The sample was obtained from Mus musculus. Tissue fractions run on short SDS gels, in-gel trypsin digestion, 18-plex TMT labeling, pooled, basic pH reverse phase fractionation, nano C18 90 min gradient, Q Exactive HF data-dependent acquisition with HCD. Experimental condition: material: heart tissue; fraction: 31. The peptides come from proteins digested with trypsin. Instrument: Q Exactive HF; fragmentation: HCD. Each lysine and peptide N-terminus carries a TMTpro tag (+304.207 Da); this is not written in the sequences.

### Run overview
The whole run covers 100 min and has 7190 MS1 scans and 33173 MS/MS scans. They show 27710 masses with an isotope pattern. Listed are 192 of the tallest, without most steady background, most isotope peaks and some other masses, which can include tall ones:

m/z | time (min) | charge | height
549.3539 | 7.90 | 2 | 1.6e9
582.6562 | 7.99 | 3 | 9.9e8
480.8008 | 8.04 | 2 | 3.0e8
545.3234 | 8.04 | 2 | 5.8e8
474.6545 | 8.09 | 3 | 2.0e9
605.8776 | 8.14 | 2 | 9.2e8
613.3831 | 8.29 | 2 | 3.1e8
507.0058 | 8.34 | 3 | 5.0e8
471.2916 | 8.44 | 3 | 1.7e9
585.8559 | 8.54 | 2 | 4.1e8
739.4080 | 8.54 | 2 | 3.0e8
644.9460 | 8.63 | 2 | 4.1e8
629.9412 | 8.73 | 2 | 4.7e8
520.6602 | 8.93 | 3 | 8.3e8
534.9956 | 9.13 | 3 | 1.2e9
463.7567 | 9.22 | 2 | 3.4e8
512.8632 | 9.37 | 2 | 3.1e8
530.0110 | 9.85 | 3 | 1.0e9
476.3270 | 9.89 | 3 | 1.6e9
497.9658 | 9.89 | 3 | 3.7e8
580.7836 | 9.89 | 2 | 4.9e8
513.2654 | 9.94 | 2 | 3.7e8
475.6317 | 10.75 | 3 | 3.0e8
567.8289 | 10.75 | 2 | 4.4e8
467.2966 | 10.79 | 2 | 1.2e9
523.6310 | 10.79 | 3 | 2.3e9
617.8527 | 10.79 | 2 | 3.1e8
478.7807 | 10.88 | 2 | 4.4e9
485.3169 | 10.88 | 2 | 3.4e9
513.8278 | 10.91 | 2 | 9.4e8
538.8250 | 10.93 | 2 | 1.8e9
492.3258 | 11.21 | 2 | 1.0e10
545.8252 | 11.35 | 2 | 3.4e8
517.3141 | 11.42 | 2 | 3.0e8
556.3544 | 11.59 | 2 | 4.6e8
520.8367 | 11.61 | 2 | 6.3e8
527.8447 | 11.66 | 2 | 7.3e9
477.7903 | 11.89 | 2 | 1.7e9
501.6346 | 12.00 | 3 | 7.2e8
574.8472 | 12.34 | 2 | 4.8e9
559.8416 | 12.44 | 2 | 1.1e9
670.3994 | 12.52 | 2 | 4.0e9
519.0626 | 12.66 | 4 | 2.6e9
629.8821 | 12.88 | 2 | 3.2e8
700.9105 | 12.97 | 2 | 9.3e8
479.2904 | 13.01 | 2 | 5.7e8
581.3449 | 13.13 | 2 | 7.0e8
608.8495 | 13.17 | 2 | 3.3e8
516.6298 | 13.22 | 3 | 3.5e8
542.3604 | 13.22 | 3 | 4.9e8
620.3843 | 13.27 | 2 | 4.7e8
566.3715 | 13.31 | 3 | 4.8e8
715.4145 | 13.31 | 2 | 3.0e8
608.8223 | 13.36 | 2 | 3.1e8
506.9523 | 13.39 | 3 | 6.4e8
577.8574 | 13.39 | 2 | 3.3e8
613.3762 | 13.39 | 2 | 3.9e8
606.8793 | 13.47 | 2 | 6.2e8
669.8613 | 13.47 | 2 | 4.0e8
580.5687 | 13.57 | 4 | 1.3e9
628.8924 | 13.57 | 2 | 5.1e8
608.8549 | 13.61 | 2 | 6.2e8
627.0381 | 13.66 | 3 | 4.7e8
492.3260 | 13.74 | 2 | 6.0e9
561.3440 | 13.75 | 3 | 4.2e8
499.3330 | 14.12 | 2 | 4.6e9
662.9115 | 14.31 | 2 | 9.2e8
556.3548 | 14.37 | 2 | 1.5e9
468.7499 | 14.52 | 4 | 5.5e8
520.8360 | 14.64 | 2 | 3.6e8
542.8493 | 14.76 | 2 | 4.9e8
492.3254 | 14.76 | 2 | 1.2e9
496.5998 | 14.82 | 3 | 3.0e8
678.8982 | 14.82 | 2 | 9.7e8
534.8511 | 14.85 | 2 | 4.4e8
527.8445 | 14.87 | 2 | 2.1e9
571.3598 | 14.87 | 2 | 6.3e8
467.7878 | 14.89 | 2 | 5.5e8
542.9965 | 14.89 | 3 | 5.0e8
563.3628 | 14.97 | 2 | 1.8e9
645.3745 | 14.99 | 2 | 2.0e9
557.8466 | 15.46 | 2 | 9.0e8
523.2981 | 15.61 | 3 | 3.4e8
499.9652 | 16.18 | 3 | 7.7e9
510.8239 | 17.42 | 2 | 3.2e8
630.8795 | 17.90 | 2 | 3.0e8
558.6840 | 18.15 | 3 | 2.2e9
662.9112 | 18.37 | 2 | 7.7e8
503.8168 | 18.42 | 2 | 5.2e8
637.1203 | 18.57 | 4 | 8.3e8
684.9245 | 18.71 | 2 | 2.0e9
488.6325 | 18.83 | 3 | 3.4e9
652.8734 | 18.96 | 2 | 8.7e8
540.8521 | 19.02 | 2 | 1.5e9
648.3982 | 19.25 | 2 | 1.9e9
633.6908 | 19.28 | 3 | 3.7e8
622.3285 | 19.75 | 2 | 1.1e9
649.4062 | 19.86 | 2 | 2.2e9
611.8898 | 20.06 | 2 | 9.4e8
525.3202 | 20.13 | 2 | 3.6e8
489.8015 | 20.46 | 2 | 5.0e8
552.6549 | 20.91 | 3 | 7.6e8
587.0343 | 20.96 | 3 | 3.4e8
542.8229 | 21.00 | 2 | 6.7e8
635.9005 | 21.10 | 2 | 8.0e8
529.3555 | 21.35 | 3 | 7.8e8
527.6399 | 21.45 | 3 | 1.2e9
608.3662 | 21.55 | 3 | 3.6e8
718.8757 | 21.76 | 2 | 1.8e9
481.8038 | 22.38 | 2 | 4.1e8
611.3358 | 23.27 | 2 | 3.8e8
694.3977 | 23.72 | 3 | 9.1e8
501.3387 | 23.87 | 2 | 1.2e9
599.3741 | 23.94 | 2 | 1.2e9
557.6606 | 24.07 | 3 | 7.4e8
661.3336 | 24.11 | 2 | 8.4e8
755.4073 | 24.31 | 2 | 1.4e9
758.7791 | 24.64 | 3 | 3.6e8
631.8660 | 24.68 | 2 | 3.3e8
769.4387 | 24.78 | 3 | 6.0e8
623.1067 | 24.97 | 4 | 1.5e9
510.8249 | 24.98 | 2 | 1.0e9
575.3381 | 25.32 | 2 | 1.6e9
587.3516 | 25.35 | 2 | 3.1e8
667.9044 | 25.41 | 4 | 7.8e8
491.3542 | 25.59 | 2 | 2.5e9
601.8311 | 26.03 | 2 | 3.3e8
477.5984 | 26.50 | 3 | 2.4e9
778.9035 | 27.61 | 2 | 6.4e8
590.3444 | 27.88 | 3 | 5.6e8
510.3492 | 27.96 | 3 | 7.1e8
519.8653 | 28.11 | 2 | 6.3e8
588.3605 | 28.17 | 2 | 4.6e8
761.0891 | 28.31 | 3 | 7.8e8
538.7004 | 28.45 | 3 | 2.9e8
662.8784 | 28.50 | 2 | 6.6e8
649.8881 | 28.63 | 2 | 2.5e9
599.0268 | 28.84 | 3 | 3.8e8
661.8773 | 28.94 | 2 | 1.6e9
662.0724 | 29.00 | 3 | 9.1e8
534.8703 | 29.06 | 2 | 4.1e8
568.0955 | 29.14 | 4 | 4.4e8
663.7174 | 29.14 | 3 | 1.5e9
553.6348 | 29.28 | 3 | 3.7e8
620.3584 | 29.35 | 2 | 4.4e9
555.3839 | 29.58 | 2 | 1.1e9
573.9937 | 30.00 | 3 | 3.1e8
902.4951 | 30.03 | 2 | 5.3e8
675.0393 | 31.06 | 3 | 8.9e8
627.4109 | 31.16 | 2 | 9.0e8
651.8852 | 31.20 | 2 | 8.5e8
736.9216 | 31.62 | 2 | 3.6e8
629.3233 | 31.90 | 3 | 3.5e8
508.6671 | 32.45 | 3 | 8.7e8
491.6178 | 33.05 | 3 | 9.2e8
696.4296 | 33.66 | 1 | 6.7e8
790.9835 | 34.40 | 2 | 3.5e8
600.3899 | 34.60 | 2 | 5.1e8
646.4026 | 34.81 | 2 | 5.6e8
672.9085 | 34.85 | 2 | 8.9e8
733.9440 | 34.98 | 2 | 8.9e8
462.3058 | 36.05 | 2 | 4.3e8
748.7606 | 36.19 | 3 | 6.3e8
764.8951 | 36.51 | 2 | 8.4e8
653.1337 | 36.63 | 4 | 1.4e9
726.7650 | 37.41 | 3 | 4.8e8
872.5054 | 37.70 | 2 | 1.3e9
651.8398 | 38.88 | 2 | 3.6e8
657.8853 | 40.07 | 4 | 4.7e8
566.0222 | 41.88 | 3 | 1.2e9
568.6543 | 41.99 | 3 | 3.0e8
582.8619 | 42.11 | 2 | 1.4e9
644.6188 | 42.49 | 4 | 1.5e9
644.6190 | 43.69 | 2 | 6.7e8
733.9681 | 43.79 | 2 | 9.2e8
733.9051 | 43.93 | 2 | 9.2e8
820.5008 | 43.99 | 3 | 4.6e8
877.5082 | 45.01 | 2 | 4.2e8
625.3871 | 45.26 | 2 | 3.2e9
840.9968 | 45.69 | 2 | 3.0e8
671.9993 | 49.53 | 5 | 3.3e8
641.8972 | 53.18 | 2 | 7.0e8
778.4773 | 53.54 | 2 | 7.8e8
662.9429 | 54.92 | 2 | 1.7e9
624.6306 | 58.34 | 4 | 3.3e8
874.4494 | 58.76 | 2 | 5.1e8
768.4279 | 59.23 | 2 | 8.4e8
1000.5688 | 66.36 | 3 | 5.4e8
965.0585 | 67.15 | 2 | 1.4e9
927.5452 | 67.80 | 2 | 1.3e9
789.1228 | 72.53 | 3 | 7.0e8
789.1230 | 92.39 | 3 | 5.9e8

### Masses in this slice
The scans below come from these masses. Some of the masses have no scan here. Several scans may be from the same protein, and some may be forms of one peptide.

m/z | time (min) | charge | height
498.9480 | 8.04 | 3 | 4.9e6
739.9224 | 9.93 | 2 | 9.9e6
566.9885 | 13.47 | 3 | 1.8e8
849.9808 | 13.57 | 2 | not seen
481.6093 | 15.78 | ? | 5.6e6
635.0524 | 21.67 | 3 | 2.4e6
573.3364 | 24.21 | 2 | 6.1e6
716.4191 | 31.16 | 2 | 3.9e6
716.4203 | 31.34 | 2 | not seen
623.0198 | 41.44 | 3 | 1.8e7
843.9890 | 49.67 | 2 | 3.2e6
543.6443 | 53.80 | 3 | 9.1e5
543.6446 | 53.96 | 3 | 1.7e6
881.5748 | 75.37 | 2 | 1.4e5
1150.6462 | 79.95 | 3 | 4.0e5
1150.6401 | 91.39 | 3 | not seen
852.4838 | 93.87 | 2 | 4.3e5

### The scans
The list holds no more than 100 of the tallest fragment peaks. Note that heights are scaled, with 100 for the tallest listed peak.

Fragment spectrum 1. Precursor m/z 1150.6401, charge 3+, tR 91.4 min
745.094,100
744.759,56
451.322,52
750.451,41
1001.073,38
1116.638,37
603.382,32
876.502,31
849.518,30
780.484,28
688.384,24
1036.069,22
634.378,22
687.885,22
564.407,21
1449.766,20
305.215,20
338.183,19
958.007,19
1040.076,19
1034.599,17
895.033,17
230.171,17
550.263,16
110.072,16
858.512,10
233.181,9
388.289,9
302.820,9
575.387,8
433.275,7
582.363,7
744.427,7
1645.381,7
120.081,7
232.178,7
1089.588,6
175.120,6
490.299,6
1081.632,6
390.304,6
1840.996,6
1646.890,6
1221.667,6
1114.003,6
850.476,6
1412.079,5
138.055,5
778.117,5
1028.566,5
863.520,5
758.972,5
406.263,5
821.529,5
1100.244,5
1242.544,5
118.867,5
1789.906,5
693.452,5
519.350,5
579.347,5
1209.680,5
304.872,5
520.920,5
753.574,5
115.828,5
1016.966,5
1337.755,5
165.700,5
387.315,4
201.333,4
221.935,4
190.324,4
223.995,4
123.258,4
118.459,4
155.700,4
What each peak is: Imm-F = 120.081; intact tag = 305.215; b(2) = 433.275; y(1) = 451.322; b(3) = 490.299; y(2) = 564.407; a(4) = 575.387; b(4) = 603.382; y(3) = 693.452; b(5) = 750.451; y(4) = 780.484; a(6) = 821.529; b(6) = 849.518; y(10)(2+) = 895.033; y(12)(2+) = 1001.073; b(8) = 1034.599; y(7) = 1081.632; y(8) = 1209.680; b(13) = 1449.766
Match: GAGLFVGQAGTADPDKFQGMISELK
Probability: 99%

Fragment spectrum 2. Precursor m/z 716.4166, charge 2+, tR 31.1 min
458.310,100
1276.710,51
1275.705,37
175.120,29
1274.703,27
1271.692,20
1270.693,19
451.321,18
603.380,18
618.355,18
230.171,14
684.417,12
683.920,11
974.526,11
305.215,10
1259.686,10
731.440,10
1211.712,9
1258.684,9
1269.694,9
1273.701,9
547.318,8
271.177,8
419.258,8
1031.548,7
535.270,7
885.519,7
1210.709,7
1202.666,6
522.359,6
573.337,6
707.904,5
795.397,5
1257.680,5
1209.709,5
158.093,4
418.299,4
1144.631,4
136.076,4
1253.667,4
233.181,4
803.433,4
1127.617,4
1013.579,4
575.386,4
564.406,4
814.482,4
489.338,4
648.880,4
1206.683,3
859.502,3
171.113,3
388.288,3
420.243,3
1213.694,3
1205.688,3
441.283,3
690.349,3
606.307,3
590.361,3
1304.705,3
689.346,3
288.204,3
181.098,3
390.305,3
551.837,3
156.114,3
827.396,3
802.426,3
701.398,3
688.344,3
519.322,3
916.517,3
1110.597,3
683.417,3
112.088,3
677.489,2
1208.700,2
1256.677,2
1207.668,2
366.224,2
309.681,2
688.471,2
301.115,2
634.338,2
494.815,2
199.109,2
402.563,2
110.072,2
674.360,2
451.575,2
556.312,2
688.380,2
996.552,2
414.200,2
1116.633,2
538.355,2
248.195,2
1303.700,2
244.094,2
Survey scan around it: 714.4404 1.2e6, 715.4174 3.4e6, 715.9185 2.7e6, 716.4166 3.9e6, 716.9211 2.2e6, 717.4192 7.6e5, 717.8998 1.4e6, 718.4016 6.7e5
What each peak is: Imm-R-NH3 = 112.088; y(1)-NH3 = 158.093; y(1) = 175.120; y(2)-NH3 = 271.177; y(2) = 288.204; QDG internal = 301.115; intact tag = 305.215; LQDG internal = 414.200; b(1) = 419.258; y(4)-NH3 = 441.283; y(4) = 458.310; a(2) = 519.322; b(2) = 547.318; y(5)-NH3 = 556.312; y(5) = 573.337; a(3) = 590.361; b(3) = 618.355; y(6) = 701.398; parent-NH3(2+) = 707.904; b(4) = 731.440; y(7) = 814.482; b(5) = 859.502; y(8) = 885.519; b(6) = 974.526; y(9)-NH3 = 996.552; y(9) = 1013.579; b(7) = 1031.548; a(8) = 1116.633; b(8) = 1144.631
Match: NQALQDGLLR
Probability: 99%

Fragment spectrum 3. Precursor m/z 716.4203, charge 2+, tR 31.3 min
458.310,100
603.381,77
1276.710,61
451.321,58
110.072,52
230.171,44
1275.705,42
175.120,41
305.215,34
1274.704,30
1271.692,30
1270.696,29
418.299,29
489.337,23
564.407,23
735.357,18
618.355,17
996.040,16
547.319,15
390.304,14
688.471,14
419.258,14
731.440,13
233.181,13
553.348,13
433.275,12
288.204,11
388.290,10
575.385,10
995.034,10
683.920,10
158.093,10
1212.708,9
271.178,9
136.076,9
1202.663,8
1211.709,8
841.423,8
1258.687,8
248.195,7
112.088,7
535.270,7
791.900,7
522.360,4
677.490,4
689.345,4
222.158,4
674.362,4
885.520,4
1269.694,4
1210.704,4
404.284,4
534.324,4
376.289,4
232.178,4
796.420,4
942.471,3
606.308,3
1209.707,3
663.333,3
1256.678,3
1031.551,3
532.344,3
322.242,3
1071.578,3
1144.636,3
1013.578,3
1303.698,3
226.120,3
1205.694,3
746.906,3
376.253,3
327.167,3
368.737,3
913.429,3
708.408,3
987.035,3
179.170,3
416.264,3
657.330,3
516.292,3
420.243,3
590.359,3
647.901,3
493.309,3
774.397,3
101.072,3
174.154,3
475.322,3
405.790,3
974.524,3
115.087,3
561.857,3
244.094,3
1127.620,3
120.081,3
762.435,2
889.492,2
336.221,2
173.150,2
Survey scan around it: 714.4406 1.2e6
Same precursor as scan 2 and at about the same time. The peaks in common include scan 2's b(6), b(7), b(8), y(1), y(2), y(4), y(8) and y(9).
What each peak is: Imm-Q = 101.072; Imm-R-NH3 = 112.088; y(1)-NH3 = 158.093; y(1) = 175.120; y(2)-NH3 = 271.178; y(2) = 288.204; intact tag = 305.215; b(1) = 419.258; y(4) = 458.310; b(2) = 547.319; a(3) = 590.359; b(3) = 618.355; b(4) = 731.440; y(8) = 885.520; b(6) = 974.524; y(9) = 1013.578; b(7) = 1031.551; b(8) = 1144.636
Match: NQALQDGLLR
Probability: 99%

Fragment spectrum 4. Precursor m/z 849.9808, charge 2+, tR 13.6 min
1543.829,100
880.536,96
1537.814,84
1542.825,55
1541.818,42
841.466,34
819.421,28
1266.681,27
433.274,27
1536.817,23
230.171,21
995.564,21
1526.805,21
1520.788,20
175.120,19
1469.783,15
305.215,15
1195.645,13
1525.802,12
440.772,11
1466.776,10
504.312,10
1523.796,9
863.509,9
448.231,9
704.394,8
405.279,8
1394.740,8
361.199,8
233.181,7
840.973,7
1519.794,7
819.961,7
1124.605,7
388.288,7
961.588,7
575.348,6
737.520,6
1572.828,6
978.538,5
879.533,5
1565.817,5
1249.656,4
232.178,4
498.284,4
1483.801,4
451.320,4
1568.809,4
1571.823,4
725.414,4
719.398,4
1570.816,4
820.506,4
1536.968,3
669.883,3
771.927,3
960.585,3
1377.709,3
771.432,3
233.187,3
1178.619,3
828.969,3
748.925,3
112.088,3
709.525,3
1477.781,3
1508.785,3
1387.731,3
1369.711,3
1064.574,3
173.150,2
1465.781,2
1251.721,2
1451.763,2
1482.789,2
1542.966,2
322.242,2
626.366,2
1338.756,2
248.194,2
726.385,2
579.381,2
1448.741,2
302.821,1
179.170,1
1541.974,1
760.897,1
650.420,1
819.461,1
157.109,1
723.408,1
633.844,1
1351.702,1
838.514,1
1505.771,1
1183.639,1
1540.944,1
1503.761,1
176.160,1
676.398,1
What each peak is: Imm-R-NH3 = 112.088; y(1)-H2O = 157.109; y(1) = 175.120; intact tag = 305.215; y(2) = 361.199; a(1) = 405.279; b(1) = 433.274; y(4)(2+) = 440.772; y(3) = 448.231; y(5)(2+) = 498.284; b(2) = 504.312; b(3) = 575.348; b(6)(2+) = 626.366; y(8)(2+) = 633.844; b(7)(2+) = 669.883; a(4) = 676.398; b(4) = 704.394; b(5) = 819.421; parent-H2O(2+) = 840.973; parent-NH3(2+) = 841.466; y(4)-NH3 = 863.509; y(4) = 880.536; y(5)-NH3 = 978.538; y(5) = 995.564; y(6) = 1124.605; y(7)-NH3 = 1178.619; y(7) = 1195.645; y(8)-NH3 = 1249.656; b(6) = 1251.721; y(8) = 1266.681; b(7) = 1338.756
Match: QAAEDKSWR
Probability: 99%

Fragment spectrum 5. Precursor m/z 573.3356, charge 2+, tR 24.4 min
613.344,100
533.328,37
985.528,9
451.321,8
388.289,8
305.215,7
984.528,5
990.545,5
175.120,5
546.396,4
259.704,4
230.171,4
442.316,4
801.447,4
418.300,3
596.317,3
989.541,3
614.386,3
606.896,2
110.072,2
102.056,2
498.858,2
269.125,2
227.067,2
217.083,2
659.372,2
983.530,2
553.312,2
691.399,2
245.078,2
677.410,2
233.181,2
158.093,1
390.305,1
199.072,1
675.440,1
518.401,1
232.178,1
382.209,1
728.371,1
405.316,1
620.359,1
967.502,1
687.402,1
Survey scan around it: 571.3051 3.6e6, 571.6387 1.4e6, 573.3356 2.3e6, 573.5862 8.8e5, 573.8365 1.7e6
What each peak is: y(1)-NH3 = 158.093; y(1) = 175.120; PGN internal = 269.125; intact tag = 305.215; PGNL internal = 382.209; a(1) = 390.305; b(1) = 418.300; b(2) = 533.328; y(6)-NH3 = 596.317; y(6) = 613.344; b(4) = 687.402; y(7) = 728.371; b(5) = 801.447
Match: IDPGNLGR
Probability: 99%

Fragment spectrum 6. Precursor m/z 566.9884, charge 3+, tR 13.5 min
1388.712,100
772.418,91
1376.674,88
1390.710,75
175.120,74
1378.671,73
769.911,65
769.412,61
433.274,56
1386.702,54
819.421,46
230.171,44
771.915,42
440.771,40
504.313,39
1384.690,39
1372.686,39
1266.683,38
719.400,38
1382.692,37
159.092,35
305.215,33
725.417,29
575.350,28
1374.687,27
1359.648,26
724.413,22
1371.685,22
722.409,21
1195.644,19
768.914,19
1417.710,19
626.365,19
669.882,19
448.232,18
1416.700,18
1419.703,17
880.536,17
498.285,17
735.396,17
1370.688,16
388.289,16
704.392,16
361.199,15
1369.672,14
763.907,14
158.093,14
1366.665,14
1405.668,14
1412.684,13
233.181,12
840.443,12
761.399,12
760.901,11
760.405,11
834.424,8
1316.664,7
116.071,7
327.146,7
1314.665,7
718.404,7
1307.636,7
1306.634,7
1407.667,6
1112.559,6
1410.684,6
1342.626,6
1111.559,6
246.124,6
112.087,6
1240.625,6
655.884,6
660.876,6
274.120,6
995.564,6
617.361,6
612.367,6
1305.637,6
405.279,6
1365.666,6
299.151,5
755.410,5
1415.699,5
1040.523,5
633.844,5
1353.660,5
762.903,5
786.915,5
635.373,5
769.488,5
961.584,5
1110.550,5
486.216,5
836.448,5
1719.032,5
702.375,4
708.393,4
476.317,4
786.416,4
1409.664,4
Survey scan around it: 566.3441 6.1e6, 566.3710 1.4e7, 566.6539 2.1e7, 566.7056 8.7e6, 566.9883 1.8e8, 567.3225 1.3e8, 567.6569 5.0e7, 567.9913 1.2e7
The same neutral mass as scan 4, in a different charge state and at about the same time. Shared peaks include scan 4's y(3), y(4), y(4)(2+), y(5), y(5)(2+), y(7), y(8) and y(8)(2+).
What each peak is: Imm-R-NH3 = 112.087; y(1)-NH3 = 158.093; Imm-W = 159.092; y(1) = 175.120; intact tag = 305.215; y(2) = 361.199; a(1) = 405.279; b(1) = 433.274; y(4)(2+) = 440.771; y(3) = 448.232; a(2) = 476.317; y(5)(2+) = 498.285; b(2) = 504.313; b(3) = 575.350; b(6)-H2O(2+) = 617.361; b(6)(2+) = 626.365; y(8)(2+) = 633.844; DKS internal = 635.373; b(7)-H2O(2+) = 660.876; b(7)(2+) = 669.882; b(4) = 704.392; b(5) = 819.421; y(4) = 880.536; y(5) = 995.564; y(7) = 1195.644; y(8) = 1266.683
Match: QAAEDKSWR
Probability: 99%

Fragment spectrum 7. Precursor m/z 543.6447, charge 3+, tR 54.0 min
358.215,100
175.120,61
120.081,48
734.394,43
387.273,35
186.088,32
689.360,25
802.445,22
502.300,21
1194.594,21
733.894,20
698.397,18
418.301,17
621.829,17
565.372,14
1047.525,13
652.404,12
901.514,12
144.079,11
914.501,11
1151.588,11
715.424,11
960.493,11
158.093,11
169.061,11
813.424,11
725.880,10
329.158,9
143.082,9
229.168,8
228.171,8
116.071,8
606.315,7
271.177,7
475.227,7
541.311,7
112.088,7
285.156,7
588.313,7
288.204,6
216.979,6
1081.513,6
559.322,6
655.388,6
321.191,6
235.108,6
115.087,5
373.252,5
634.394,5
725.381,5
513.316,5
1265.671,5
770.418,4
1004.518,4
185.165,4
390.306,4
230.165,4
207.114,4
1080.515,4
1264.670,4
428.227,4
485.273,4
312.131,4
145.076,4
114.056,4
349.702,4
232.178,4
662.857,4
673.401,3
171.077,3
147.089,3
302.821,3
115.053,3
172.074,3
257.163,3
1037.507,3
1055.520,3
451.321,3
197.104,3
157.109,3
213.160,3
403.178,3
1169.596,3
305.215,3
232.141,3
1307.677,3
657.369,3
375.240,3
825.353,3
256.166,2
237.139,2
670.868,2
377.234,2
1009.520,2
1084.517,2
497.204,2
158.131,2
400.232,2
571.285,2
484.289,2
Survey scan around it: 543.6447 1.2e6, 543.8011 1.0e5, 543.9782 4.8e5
What each peak is: Imm-R-NH3 = 112.088; Imm-F = 120.081; y(1)-H2O = 157.109; y(1)-NH3 = 158.093; y(1) = 175.120; VL-CO internal = 185.165; FS-CO internal = 207.114; VL internal = 213.160; FS internal = 235.108; y(2)-NH3 = 271.177; y(2) = 288.204; intact tag = 305.215; y(5)-NH3(2+) = 321.191; DGR internal = 329.158; y(6)-NH3(2+) = 349.702; y(6)(2+) = 358.215; y(3) = 387.273; a(1) = 390.306; b(1) = 418.301; GRDV internal = 428.227; y(4)-H2O = 484.289; y(4)-NH3 = 485.273; FSFD internal = 497.204; y(4) = 502.300; b(2) = 565.372; y(10)(2+) = 606.315; b(8)(2+) = 621.829; b(3)-H2O = 634.394; b(3) = 652.404; b(9)-NH3(2+) = 662.857; y(6)-NH3 = 698.397; y(6) = 715.424; y(7)-NH3 = 813.424; b(5) = 914.501; y(8)-NH3 = 960.493; y(9)-NH3 = 1047.525; y(10)-NH3 = 1194.594
Match: IFSFDGRDVLR
Probability: 99%

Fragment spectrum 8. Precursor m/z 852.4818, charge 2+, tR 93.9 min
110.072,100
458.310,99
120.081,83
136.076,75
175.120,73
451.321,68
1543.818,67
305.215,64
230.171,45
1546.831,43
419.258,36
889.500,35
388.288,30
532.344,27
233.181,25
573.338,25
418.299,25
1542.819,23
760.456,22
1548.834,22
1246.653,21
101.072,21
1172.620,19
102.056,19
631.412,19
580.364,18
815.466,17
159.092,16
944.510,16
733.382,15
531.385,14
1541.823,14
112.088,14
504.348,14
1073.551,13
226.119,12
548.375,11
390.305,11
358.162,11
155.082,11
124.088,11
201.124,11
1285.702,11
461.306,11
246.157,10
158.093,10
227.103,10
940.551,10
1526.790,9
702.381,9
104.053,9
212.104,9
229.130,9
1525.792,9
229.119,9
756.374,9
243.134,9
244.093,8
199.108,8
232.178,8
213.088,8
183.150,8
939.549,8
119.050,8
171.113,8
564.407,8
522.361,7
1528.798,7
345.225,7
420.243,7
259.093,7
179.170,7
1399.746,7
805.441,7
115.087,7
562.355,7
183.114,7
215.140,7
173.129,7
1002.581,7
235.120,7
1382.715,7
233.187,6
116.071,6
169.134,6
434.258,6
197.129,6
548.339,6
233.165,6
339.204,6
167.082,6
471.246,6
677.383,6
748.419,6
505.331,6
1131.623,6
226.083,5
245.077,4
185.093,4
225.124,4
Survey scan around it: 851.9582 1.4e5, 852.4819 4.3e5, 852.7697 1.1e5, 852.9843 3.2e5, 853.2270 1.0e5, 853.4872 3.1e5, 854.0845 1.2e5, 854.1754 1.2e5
What each peak is: Imm-E = 102.056; Imm-R-NH3 = 112.088; y(1)-NH3 = 158.093; y(1) = 175.120; y(2)-NH3 = 229.130; y(2) = 246.157; intact tag = 305.215; y(3) = 345.225; VEE internal = 358.162; b(1) = 419.258; y(4) = 458.310; IVEE internal = 471.246; a(2) = 504.348; b(2) = 532.344; y(5) = 573.338; b(3) = 631.412; y(6) = 702.381; b(4) = 760.456; y(7) = 815.466; b(5) = 889.500; y(8) = 944.510; b(6) = 1002.581; y(9) = 1073.551; b(7) = 1131.623; y(10) = 1172.620; b(8) = 1246.653; y(11) = 1285.702
Match: NIVEEIEDLVAR
Probability: 99%

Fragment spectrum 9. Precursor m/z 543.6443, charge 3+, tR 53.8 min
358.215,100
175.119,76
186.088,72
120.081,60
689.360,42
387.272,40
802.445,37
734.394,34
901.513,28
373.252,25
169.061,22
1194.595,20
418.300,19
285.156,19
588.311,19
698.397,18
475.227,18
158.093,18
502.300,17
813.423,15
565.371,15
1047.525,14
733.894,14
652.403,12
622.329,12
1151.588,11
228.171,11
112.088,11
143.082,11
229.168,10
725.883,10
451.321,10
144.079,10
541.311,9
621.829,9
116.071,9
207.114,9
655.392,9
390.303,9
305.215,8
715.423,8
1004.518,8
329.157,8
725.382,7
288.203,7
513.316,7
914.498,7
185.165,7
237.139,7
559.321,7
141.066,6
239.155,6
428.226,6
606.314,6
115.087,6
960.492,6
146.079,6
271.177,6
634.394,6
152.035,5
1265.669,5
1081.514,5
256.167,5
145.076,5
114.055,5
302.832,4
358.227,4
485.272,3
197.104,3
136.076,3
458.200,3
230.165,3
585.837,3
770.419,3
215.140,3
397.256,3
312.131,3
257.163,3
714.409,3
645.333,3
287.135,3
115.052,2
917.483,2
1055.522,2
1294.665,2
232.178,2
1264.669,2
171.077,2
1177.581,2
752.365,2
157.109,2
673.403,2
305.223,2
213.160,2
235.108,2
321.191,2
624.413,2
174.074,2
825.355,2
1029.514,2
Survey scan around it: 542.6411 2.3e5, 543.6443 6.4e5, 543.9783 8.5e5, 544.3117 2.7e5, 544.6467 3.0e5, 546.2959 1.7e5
The same precursor as scan 7 and at about the same time. Shared peaks include that scan's b(8)(2+), y(1), y(2), y(3), y(4), y(6), y(6)(2+) and y(10)(2+).
What each peak is: Imm-R-NH3 = 112.088; Imm-F = 120.081; y(1)-H2O = 157.109; y(1)-NH3 = 158.093; y(1) = 175.119; VL-CO internal = 185.165; FS-CO internal = 207.114; VL internal = 213.160; FS internal = 235.108; y(2)-NH3 = 271.177; y(2) = 288.203; intact tag = 305.215; y(5)-NH3(2+) = 321.191; DGR internal = 329.157; y(6)(2+) = 358.215; y(3) = 387.272; a(1) = 390.303; b(1) = 418.300; GRDV internal = 428.226; y(4)-NH3 = 485.272; y(4) = 502.300; b(2) = 565.371; y(10)(2+) = 606.314; b(8)(2+) = 621.829; b(8)(2+) isotope = 622.329; b(3)-H2O = 634.394; b(3) = 652.403; y(6)-NH3 = 698.397; y(6) = 715.423; y(7)-NH3 = 813.423; b(5) = 914.498; y(8)-NH3 = 960.492; y(9)-NH3 = 1047.525; y(10)-NH3 = 1194.595
Match: IFSFDGRDVLR
Probability: 99%

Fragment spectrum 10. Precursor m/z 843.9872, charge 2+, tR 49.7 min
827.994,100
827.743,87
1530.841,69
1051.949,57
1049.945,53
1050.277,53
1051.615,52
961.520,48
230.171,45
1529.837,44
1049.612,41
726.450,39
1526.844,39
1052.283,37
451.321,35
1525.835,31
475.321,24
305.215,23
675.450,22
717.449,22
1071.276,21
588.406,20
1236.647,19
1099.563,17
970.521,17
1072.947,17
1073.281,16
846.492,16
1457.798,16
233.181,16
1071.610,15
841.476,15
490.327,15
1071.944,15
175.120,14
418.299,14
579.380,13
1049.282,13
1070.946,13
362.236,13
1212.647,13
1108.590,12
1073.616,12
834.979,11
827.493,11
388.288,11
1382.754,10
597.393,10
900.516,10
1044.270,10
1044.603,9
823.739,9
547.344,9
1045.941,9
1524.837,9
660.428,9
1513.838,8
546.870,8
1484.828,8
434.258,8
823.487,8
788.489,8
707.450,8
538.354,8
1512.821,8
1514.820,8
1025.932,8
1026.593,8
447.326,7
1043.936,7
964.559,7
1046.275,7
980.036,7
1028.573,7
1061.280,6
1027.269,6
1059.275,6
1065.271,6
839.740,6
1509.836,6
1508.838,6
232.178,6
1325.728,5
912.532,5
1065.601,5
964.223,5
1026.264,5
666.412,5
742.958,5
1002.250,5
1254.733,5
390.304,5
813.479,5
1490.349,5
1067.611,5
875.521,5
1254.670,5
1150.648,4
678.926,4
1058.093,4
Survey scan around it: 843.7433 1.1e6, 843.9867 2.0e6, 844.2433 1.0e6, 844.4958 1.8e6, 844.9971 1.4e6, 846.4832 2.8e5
What each peak is: intact tag = 305.215; b(1) = 362.236; a(2) = 447.326; y(1) = 451.321; b(2) = 475.321; y(2) = 579.380; b(3) = 588.406; b(4) = 717.449; y(3) = 726.450; parent-H2O(2+) = 834.979; y(4) = 841.476; b(5) = 846.492; b(6) = 961.520; y(5) = 970.521; y(6) = 1099.563; b(7) = 1108.590; y(7) = 1212.647; b(8) = 1236.647; y(8) = 1325.728
Match: GLLEEDFQK
Probability: 99%
Likely interfering peptide: ELLQSFQSK (2+, m/z 844.50): y(2) = 538.354; b(2) = 547.344; b(3) = 660.428; y(3) = 666.412; b(4) = 788.489; y(4) = 813.479; b(5) = 875.521; y(5) = 900.516; y(6) = 1028.573; b(7) = 1150.648

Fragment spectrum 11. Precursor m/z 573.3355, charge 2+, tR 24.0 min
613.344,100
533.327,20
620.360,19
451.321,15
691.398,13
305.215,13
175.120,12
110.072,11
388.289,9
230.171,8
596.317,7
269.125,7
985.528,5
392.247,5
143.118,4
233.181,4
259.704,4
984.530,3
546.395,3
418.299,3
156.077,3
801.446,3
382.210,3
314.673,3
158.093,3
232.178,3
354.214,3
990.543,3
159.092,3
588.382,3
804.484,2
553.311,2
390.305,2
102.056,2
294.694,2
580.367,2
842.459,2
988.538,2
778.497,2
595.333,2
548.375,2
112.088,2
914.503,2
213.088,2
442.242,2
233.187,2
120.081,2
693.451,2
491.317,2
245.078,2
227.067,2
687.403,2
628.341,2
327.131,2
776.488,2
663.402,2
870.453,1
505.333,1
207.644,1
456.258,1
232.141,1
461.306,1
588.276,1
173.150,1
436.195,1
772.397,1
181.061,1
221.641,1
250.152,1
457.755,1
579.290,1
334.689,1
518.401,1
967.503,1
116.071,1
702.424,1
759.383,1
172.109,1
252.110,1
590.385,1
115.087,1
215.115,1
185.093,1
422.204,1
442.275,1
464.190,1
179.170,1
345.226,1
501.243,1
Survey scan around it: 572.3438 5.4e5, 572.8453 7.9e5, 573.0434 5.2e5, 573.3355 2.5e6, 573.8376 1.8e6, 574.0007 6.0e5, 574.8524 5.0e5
The same precursor as scan 5 and at about the same time. The peaks in common include scan 5's b(1), b(2), b(4), b(5), y(1) and y(6).
What each peak is: Imm-R-NH3 = 112.088; y(1)-NH3 = 158.093; y(1) = 175.120; DP-CO internal = 185.093; DP internal = 213.088; y(2)-NH3 = 215.115; y(2) = 232.141; PGN internal = 269.125; intact tag = 305.215; y(3) = 345.226; PGNL internal = 382.210; a(1) = 390.305; b(1) = 418.299; y(4)-NH3 = 442.242; a(2) = 505.333; b(2) = 533.327; y(6)-NH3 = 596.317; y(6) = 613.344; b(4) = 687.403; b(5) = 801.446
Match: IDPGNLGR
Probability: 99%
Likely interfering peptide: SLDAIPDNHK (3+, m/z 573.33): y(1) = 451.321; y(2) = 588.382; b(3) = 620.360; b(4) = 691.398; y(3) = 702.424; b(5) = 804.484; y(5) = 914.503

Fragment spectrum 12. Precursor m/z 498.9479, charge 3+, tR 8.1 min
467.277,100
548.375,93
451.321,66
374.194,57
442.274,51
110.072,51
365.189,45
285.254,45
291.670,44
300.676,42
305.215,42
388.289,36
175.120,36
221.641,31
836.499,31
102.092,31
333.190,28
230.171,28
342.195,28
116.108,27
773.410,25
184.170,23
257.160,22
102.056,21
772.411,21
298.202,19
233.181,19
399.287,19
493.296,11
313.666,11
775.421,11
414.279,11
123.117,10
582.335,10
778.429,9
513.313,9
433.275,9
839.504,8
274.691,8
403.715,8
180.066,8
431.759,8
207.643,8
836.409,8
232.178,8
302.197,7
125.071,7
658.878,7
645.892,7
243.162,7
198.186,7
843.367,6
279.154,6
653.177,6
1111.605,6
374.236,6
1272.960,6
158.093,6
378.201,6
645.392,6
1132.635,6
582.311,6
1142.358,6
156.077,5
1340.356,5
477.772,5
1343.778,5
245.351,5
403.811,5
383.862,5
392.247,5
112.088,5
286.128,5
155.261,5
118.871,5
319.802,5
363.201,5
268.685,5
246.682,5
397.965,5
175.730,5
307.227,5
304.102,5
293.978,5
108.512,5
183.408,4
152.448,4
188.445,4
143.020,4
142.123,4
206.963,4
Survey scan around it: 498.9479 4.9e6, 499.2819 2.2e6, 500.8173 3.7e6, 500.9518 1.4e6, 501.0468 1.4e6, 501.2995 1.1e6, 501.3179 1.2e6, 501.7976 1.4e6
What each peak is: Imm-E = 102.056; Imm-H = 110.072; b(1)(2+) = 221.641; b(2)(2+) = 257.160; y(2)(2+) = 274.691; b(3)-H2O(2+) = 291.670; b(3)(2+) = 300.676; intact tag = 305.215; b(4)-H2O(2+) = 365.189; b(4)(2+) = 374.194; a(1) = 414.279; b(1) = 442.274; y(1) = 451.321; b(2) = 513.313; y(2) = 548.375; b(3)-H2O = 582.335
Match: HASM[Oxidation]AEPK
Probability: 95%

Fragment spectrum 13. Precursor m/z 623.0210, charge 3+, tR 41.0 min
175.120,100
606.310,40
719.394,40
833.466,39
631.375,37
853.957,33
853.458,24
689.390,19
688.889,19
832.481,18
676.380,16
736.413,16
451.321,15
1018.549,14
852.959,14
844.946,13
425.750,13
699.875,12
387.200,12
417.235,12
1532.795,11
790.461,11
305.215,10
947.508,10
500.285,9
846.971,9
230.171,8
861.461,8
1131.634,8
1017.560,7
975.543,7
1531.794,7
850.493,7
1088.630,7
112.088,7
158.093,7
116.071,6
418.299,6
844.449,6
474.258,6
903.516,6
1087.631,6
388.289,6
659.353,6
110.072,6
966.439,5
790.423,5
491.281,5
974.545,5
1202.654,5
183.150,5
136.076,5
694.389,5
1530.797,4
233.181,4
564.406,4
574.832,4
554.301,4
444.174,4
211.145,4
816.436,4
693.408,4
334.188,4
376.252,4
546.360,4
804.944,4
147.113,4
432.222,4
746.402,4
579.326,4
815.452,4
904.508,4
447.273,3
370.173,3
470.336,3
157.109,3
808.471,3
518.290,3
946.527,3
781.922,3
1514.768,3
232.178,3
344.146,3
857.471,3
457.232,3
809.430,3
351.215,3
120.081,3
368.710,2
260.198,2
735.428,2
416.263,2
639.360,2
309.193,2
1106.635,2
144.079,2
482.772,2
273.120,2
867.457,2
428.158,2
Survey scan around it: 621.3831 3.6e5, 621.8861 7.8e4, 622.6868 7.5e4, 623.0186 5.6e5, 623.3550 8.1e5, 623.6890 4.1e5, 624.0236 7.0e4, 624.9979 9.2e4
What each peak is: Imm-R-NH3 = 112.088; y(1)-H2O = 157.109; y(1)-NH3 = 158.093; y(1) = 175.120; LP-CO internal = 183.150; LP internal = 211.145; y(2)-NH3 = 273.120; intact tag = 305.215; DDI internal = 344.146; PPR internal = 351.215; y(6)-NH3(2+) = 368.710; y(3)-NH3 = 370.173; b(1) = 376.252; y(3) = 387.200; y(7)-NH3(2+) = 417.235; y(7)(2+) = 425.750; DDIL internal = 457.232; y(8)-NH3(2+) = 474.258; y(8)(2+) = 482.772; b(2) = 491.281; y(4) = 500.285; y(9)(2+) = 518.290; y(10)(2+) = 574.832; PRLPD internal = 579.326; b(3) = 606.310; y(11)(2+) = 631.375; y(5)-NH3 = 639.360; PPRLPD internal = 676.380; y(12)(2+) = 688.889; y(12)(2+) isotope = 689.390; b(4) = 719.394; y(6)-H2O = 735.428; y(6)-NH3 = 736.413; y(13)(2+) = 746.402; b(5) = 832.481; y(7)-NH3 = 833.466; b(13)(2+) = 846.971; y(7) = 850.493; b(6) = 903.516; y(8)-H2O = 946.527; y(8)-NH3 = 947.508; b(7) = 1017.560; y(9)-NH3 = 1018.549; y(10)-NH3 = 1131.634
Match: ADDILANPPRLPDR
Probability: 99%

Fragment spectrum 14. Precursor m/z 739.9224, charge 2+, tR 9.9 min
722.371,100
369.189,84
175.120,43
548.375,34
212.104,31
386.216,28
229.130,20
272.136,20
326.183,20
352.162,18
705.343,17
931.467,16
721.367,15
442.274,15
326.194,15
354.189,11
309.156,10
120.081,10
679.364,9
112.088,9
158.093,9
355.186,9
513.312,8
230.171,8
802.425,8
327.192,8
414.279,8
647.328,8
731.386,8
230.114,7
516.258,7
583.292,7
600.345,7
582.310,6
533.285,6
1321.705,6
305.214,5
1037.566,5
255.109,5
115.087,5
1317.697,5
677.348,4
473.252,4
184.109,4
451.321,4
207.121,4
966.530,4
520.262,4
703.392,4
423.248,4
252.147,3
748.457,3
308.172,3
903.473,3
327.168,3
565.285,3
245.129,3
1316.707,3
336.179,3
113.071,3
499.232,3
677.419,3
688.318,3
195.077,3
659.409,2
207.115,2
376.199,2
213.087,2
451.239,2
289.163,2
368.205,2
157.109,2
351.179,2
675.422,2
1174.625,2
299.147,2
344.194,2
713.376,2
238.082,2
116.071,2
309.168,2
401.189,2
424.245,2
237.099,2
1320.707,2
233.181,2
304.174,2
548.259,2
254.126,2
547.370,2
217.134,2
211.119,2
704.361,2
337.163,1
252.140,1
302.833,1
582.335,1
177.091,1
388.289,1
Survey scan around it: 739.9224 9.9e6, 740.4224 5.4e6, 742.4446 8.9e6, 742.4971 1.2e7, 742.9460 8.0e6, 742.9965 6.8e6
Against scan 12, this peptide measures about 15.99 Da lighter. The peaks in common include scan 12's b(1), b(2), y(1) and y(2).
What each peak is: intact tag = 305.214; a(1) = 414.279; b(1) = 442.274; y(1) = 451.321; b(2) = 513.312; y(2) = 548.375; b(3)-H2O = 582.335; b(3) = 600.345; y(3)-H2O = 659.409; y(3) = 677.419; a(4) = 703.392; b(4)-H2O = 713.376; b(4) = 731.386; y(4) = 748.457; b(5) = 802.425; a(6) = 903.473; b(6) = 931.467; y(6) = 966.530; y(7) = 1037.566
Match: HASMAEPK
Probability: 99%

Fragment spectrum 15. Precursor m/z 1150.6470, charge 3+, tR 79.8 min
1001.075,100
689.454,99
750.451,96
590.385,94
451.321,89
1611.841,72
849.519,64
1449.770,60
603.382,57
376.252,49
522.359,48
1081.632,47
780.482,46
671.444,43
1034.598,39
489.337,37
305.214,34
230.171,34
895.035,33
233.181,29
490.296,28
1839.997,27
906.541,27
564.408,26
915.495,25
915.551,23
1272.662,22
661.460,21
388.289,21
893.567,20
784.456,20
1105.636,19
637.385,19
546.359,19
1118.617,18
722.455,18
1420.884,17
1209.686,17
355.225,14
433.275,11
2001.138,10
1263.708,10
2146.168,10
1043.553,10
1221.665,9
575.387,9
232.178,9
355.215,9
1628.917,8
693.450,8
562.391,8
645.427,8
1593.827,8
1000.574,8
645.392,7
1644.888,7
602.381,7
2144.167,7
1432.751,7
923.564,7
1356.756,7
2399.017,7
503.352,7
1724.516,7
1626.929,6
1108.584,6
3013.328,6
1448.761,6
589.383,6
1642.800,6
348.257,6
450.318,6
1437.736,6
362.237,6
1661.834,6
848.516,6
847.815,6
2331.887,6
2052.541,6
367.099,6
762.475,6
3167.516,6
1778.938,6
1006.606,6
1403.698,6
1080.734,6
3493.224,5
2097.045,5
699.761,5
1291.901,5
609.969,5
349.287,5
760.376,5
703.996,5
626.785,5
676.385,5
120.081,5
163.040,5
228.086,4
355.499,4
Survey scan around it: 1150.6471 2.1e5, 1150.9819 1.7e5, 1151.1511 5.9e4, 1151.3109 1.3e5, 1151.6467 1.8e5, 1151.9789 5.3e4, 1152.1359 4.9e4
Same precursor as scan 1, but 12 min earlier. Shared peaks include that scan's y(1), y(2), y(3), y(4), y(7), y(8), y(10)(2+) and y(12)(2+).
What each peak is: Imm-F = 120.081; intact tag = 305.214; b(1) = 362.237; b(2) = 433.275; y(1) = 451.321; b(3) = 490.296; y(2) = 564.408; a(4) = 575.387; b(4) = 603.382; PDK internal = 645.392; y(3) = 693.450; a(5) = 722.455; b(5) = 750.451; y(4)-H2O = 762.475; y(4) = 780.482; b(6) = 849.519; y(5) = 893.567; y(10)(2+) = 895.035; b(7) = 906.541; y(12)(2+) = 1001.075; y(6)-H2O = 1006.606; b(8) = 1034.598; y(7) = 1081.632; b(9) = 1105.636; y(8) = 1209.686; b(11) = 1263.708; y(9) = 1356.756; b(13)-NH3 = 1432.751; b(13) = 1449.770; y(12) = 2001.138
Match: GAGLFVGQAGTADPDKFQGMISELK
Probability: 99%

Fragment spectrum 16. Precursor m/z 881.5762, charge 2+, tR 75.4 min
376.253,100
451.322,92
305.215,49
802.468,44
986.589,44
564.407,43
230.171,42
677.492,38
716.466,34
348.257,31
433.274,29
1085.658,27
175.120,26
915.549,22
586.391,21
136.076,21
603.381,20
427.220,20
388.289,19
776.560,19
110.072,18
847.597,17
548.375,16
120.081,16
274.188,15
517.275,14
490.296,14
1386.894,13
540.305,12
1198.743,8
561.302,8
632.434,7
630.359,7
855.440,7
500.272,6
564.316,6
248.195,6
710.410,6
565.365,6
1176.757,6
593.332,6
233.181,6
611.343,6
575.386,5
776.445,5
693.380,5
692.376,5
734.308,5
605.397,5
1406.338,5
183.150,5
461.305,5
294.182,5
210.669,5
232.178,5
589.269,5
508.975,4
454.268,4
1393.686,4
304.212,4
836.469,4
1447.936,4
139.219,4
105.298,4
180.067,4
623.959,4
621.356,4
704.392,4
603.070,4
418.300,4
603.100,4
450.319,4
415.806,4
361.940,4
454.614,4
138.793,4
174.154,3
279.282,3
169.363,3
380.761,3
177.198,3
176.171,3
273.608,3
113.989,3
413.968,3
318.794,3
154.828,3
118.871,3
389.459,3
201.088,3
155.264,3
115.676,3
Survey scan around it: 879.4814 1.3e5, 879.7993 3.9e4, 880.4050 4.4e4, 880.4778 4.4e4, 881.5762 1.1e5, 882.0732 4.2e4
What each peak is: intact tag = 305.215; a(1) = 348.257; b(1) = 376.253; PITD internal = 427.220; y(1) = 451.322; PITDI internal = 540.305; y(2) = 564.407; b(3) = 586.391; PITDIA internal = 611.343; y(3) = 677.492; y(4) = 776.560; b(5) = 802.468; y(5) = 847.597; b(6) = 915.549; b(7) = 986.589; b(8) = 1085.658; y(8) = 1176.757; b(9) = 1198.743; y(10) = 1386.894
Match: APITDIAVIIK
Probability: 99%

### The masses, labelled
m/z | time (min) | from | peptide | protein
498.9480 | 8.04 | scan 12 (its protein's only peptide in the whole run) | HASM[Oxidation]AEPK | B2m (rests on one peptide)
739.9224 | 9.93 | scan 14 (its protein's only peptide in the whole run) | HASMAEPK | B2m (rests on one peptide)
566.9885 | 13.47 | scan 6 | QAAEDKSWR | Ppp2r1a (or a close relative)
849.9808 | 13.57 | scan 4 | QAAEDKSWR | Ppp2r1a (or a close relative)
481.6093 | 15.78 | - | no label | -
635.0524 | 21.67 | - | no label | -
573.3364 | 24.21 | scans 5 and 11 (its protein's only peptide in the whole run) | IDPGNLGR | Usp2 (rests on one peptide)
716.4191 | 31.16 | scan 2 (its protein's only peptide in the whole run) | NQALQDGLLR | Smco1 (rests on one peptide)
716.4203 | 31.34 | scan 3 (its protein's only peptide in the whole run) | NQALQDGLLR | Smco1 (rests on one peptide)
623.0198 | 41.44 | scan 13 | ADDILANPPRLPDR | Col18a1
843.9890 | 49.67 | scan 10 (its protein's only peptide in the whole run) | GLLEEDFQK | Shmt1 (rests on one peptide)
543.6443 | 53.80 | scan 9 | IFSFDGRDVLR | Col18a1
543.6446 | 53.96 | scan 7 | IFSFDGRDVLR | Col18a1
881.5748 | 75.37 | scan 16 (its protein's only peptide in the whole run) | APITDIAVIIK | Dennd4c (rests on one peptide)
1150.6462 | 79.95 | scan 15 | GAGLFVGQAGTADPDKFQGMISELK | Col18a1
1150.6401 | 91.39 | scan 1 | GAGLFVGQAGTADPDKFQGMISELK | Col18a1
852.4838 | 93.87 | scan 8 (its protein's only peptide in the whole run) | NIVEEIEDLVAR | Rpn2 (rests on one peptide)

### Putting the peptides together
- Scans 1, 7, 9, 13 and 15: 3 peptides of Collagen alpha-1(XVIII) chain (Col18a1, P39061). These scans cover residues 651-675, 1551-1564 and 1690-1700 of its 1774 residues.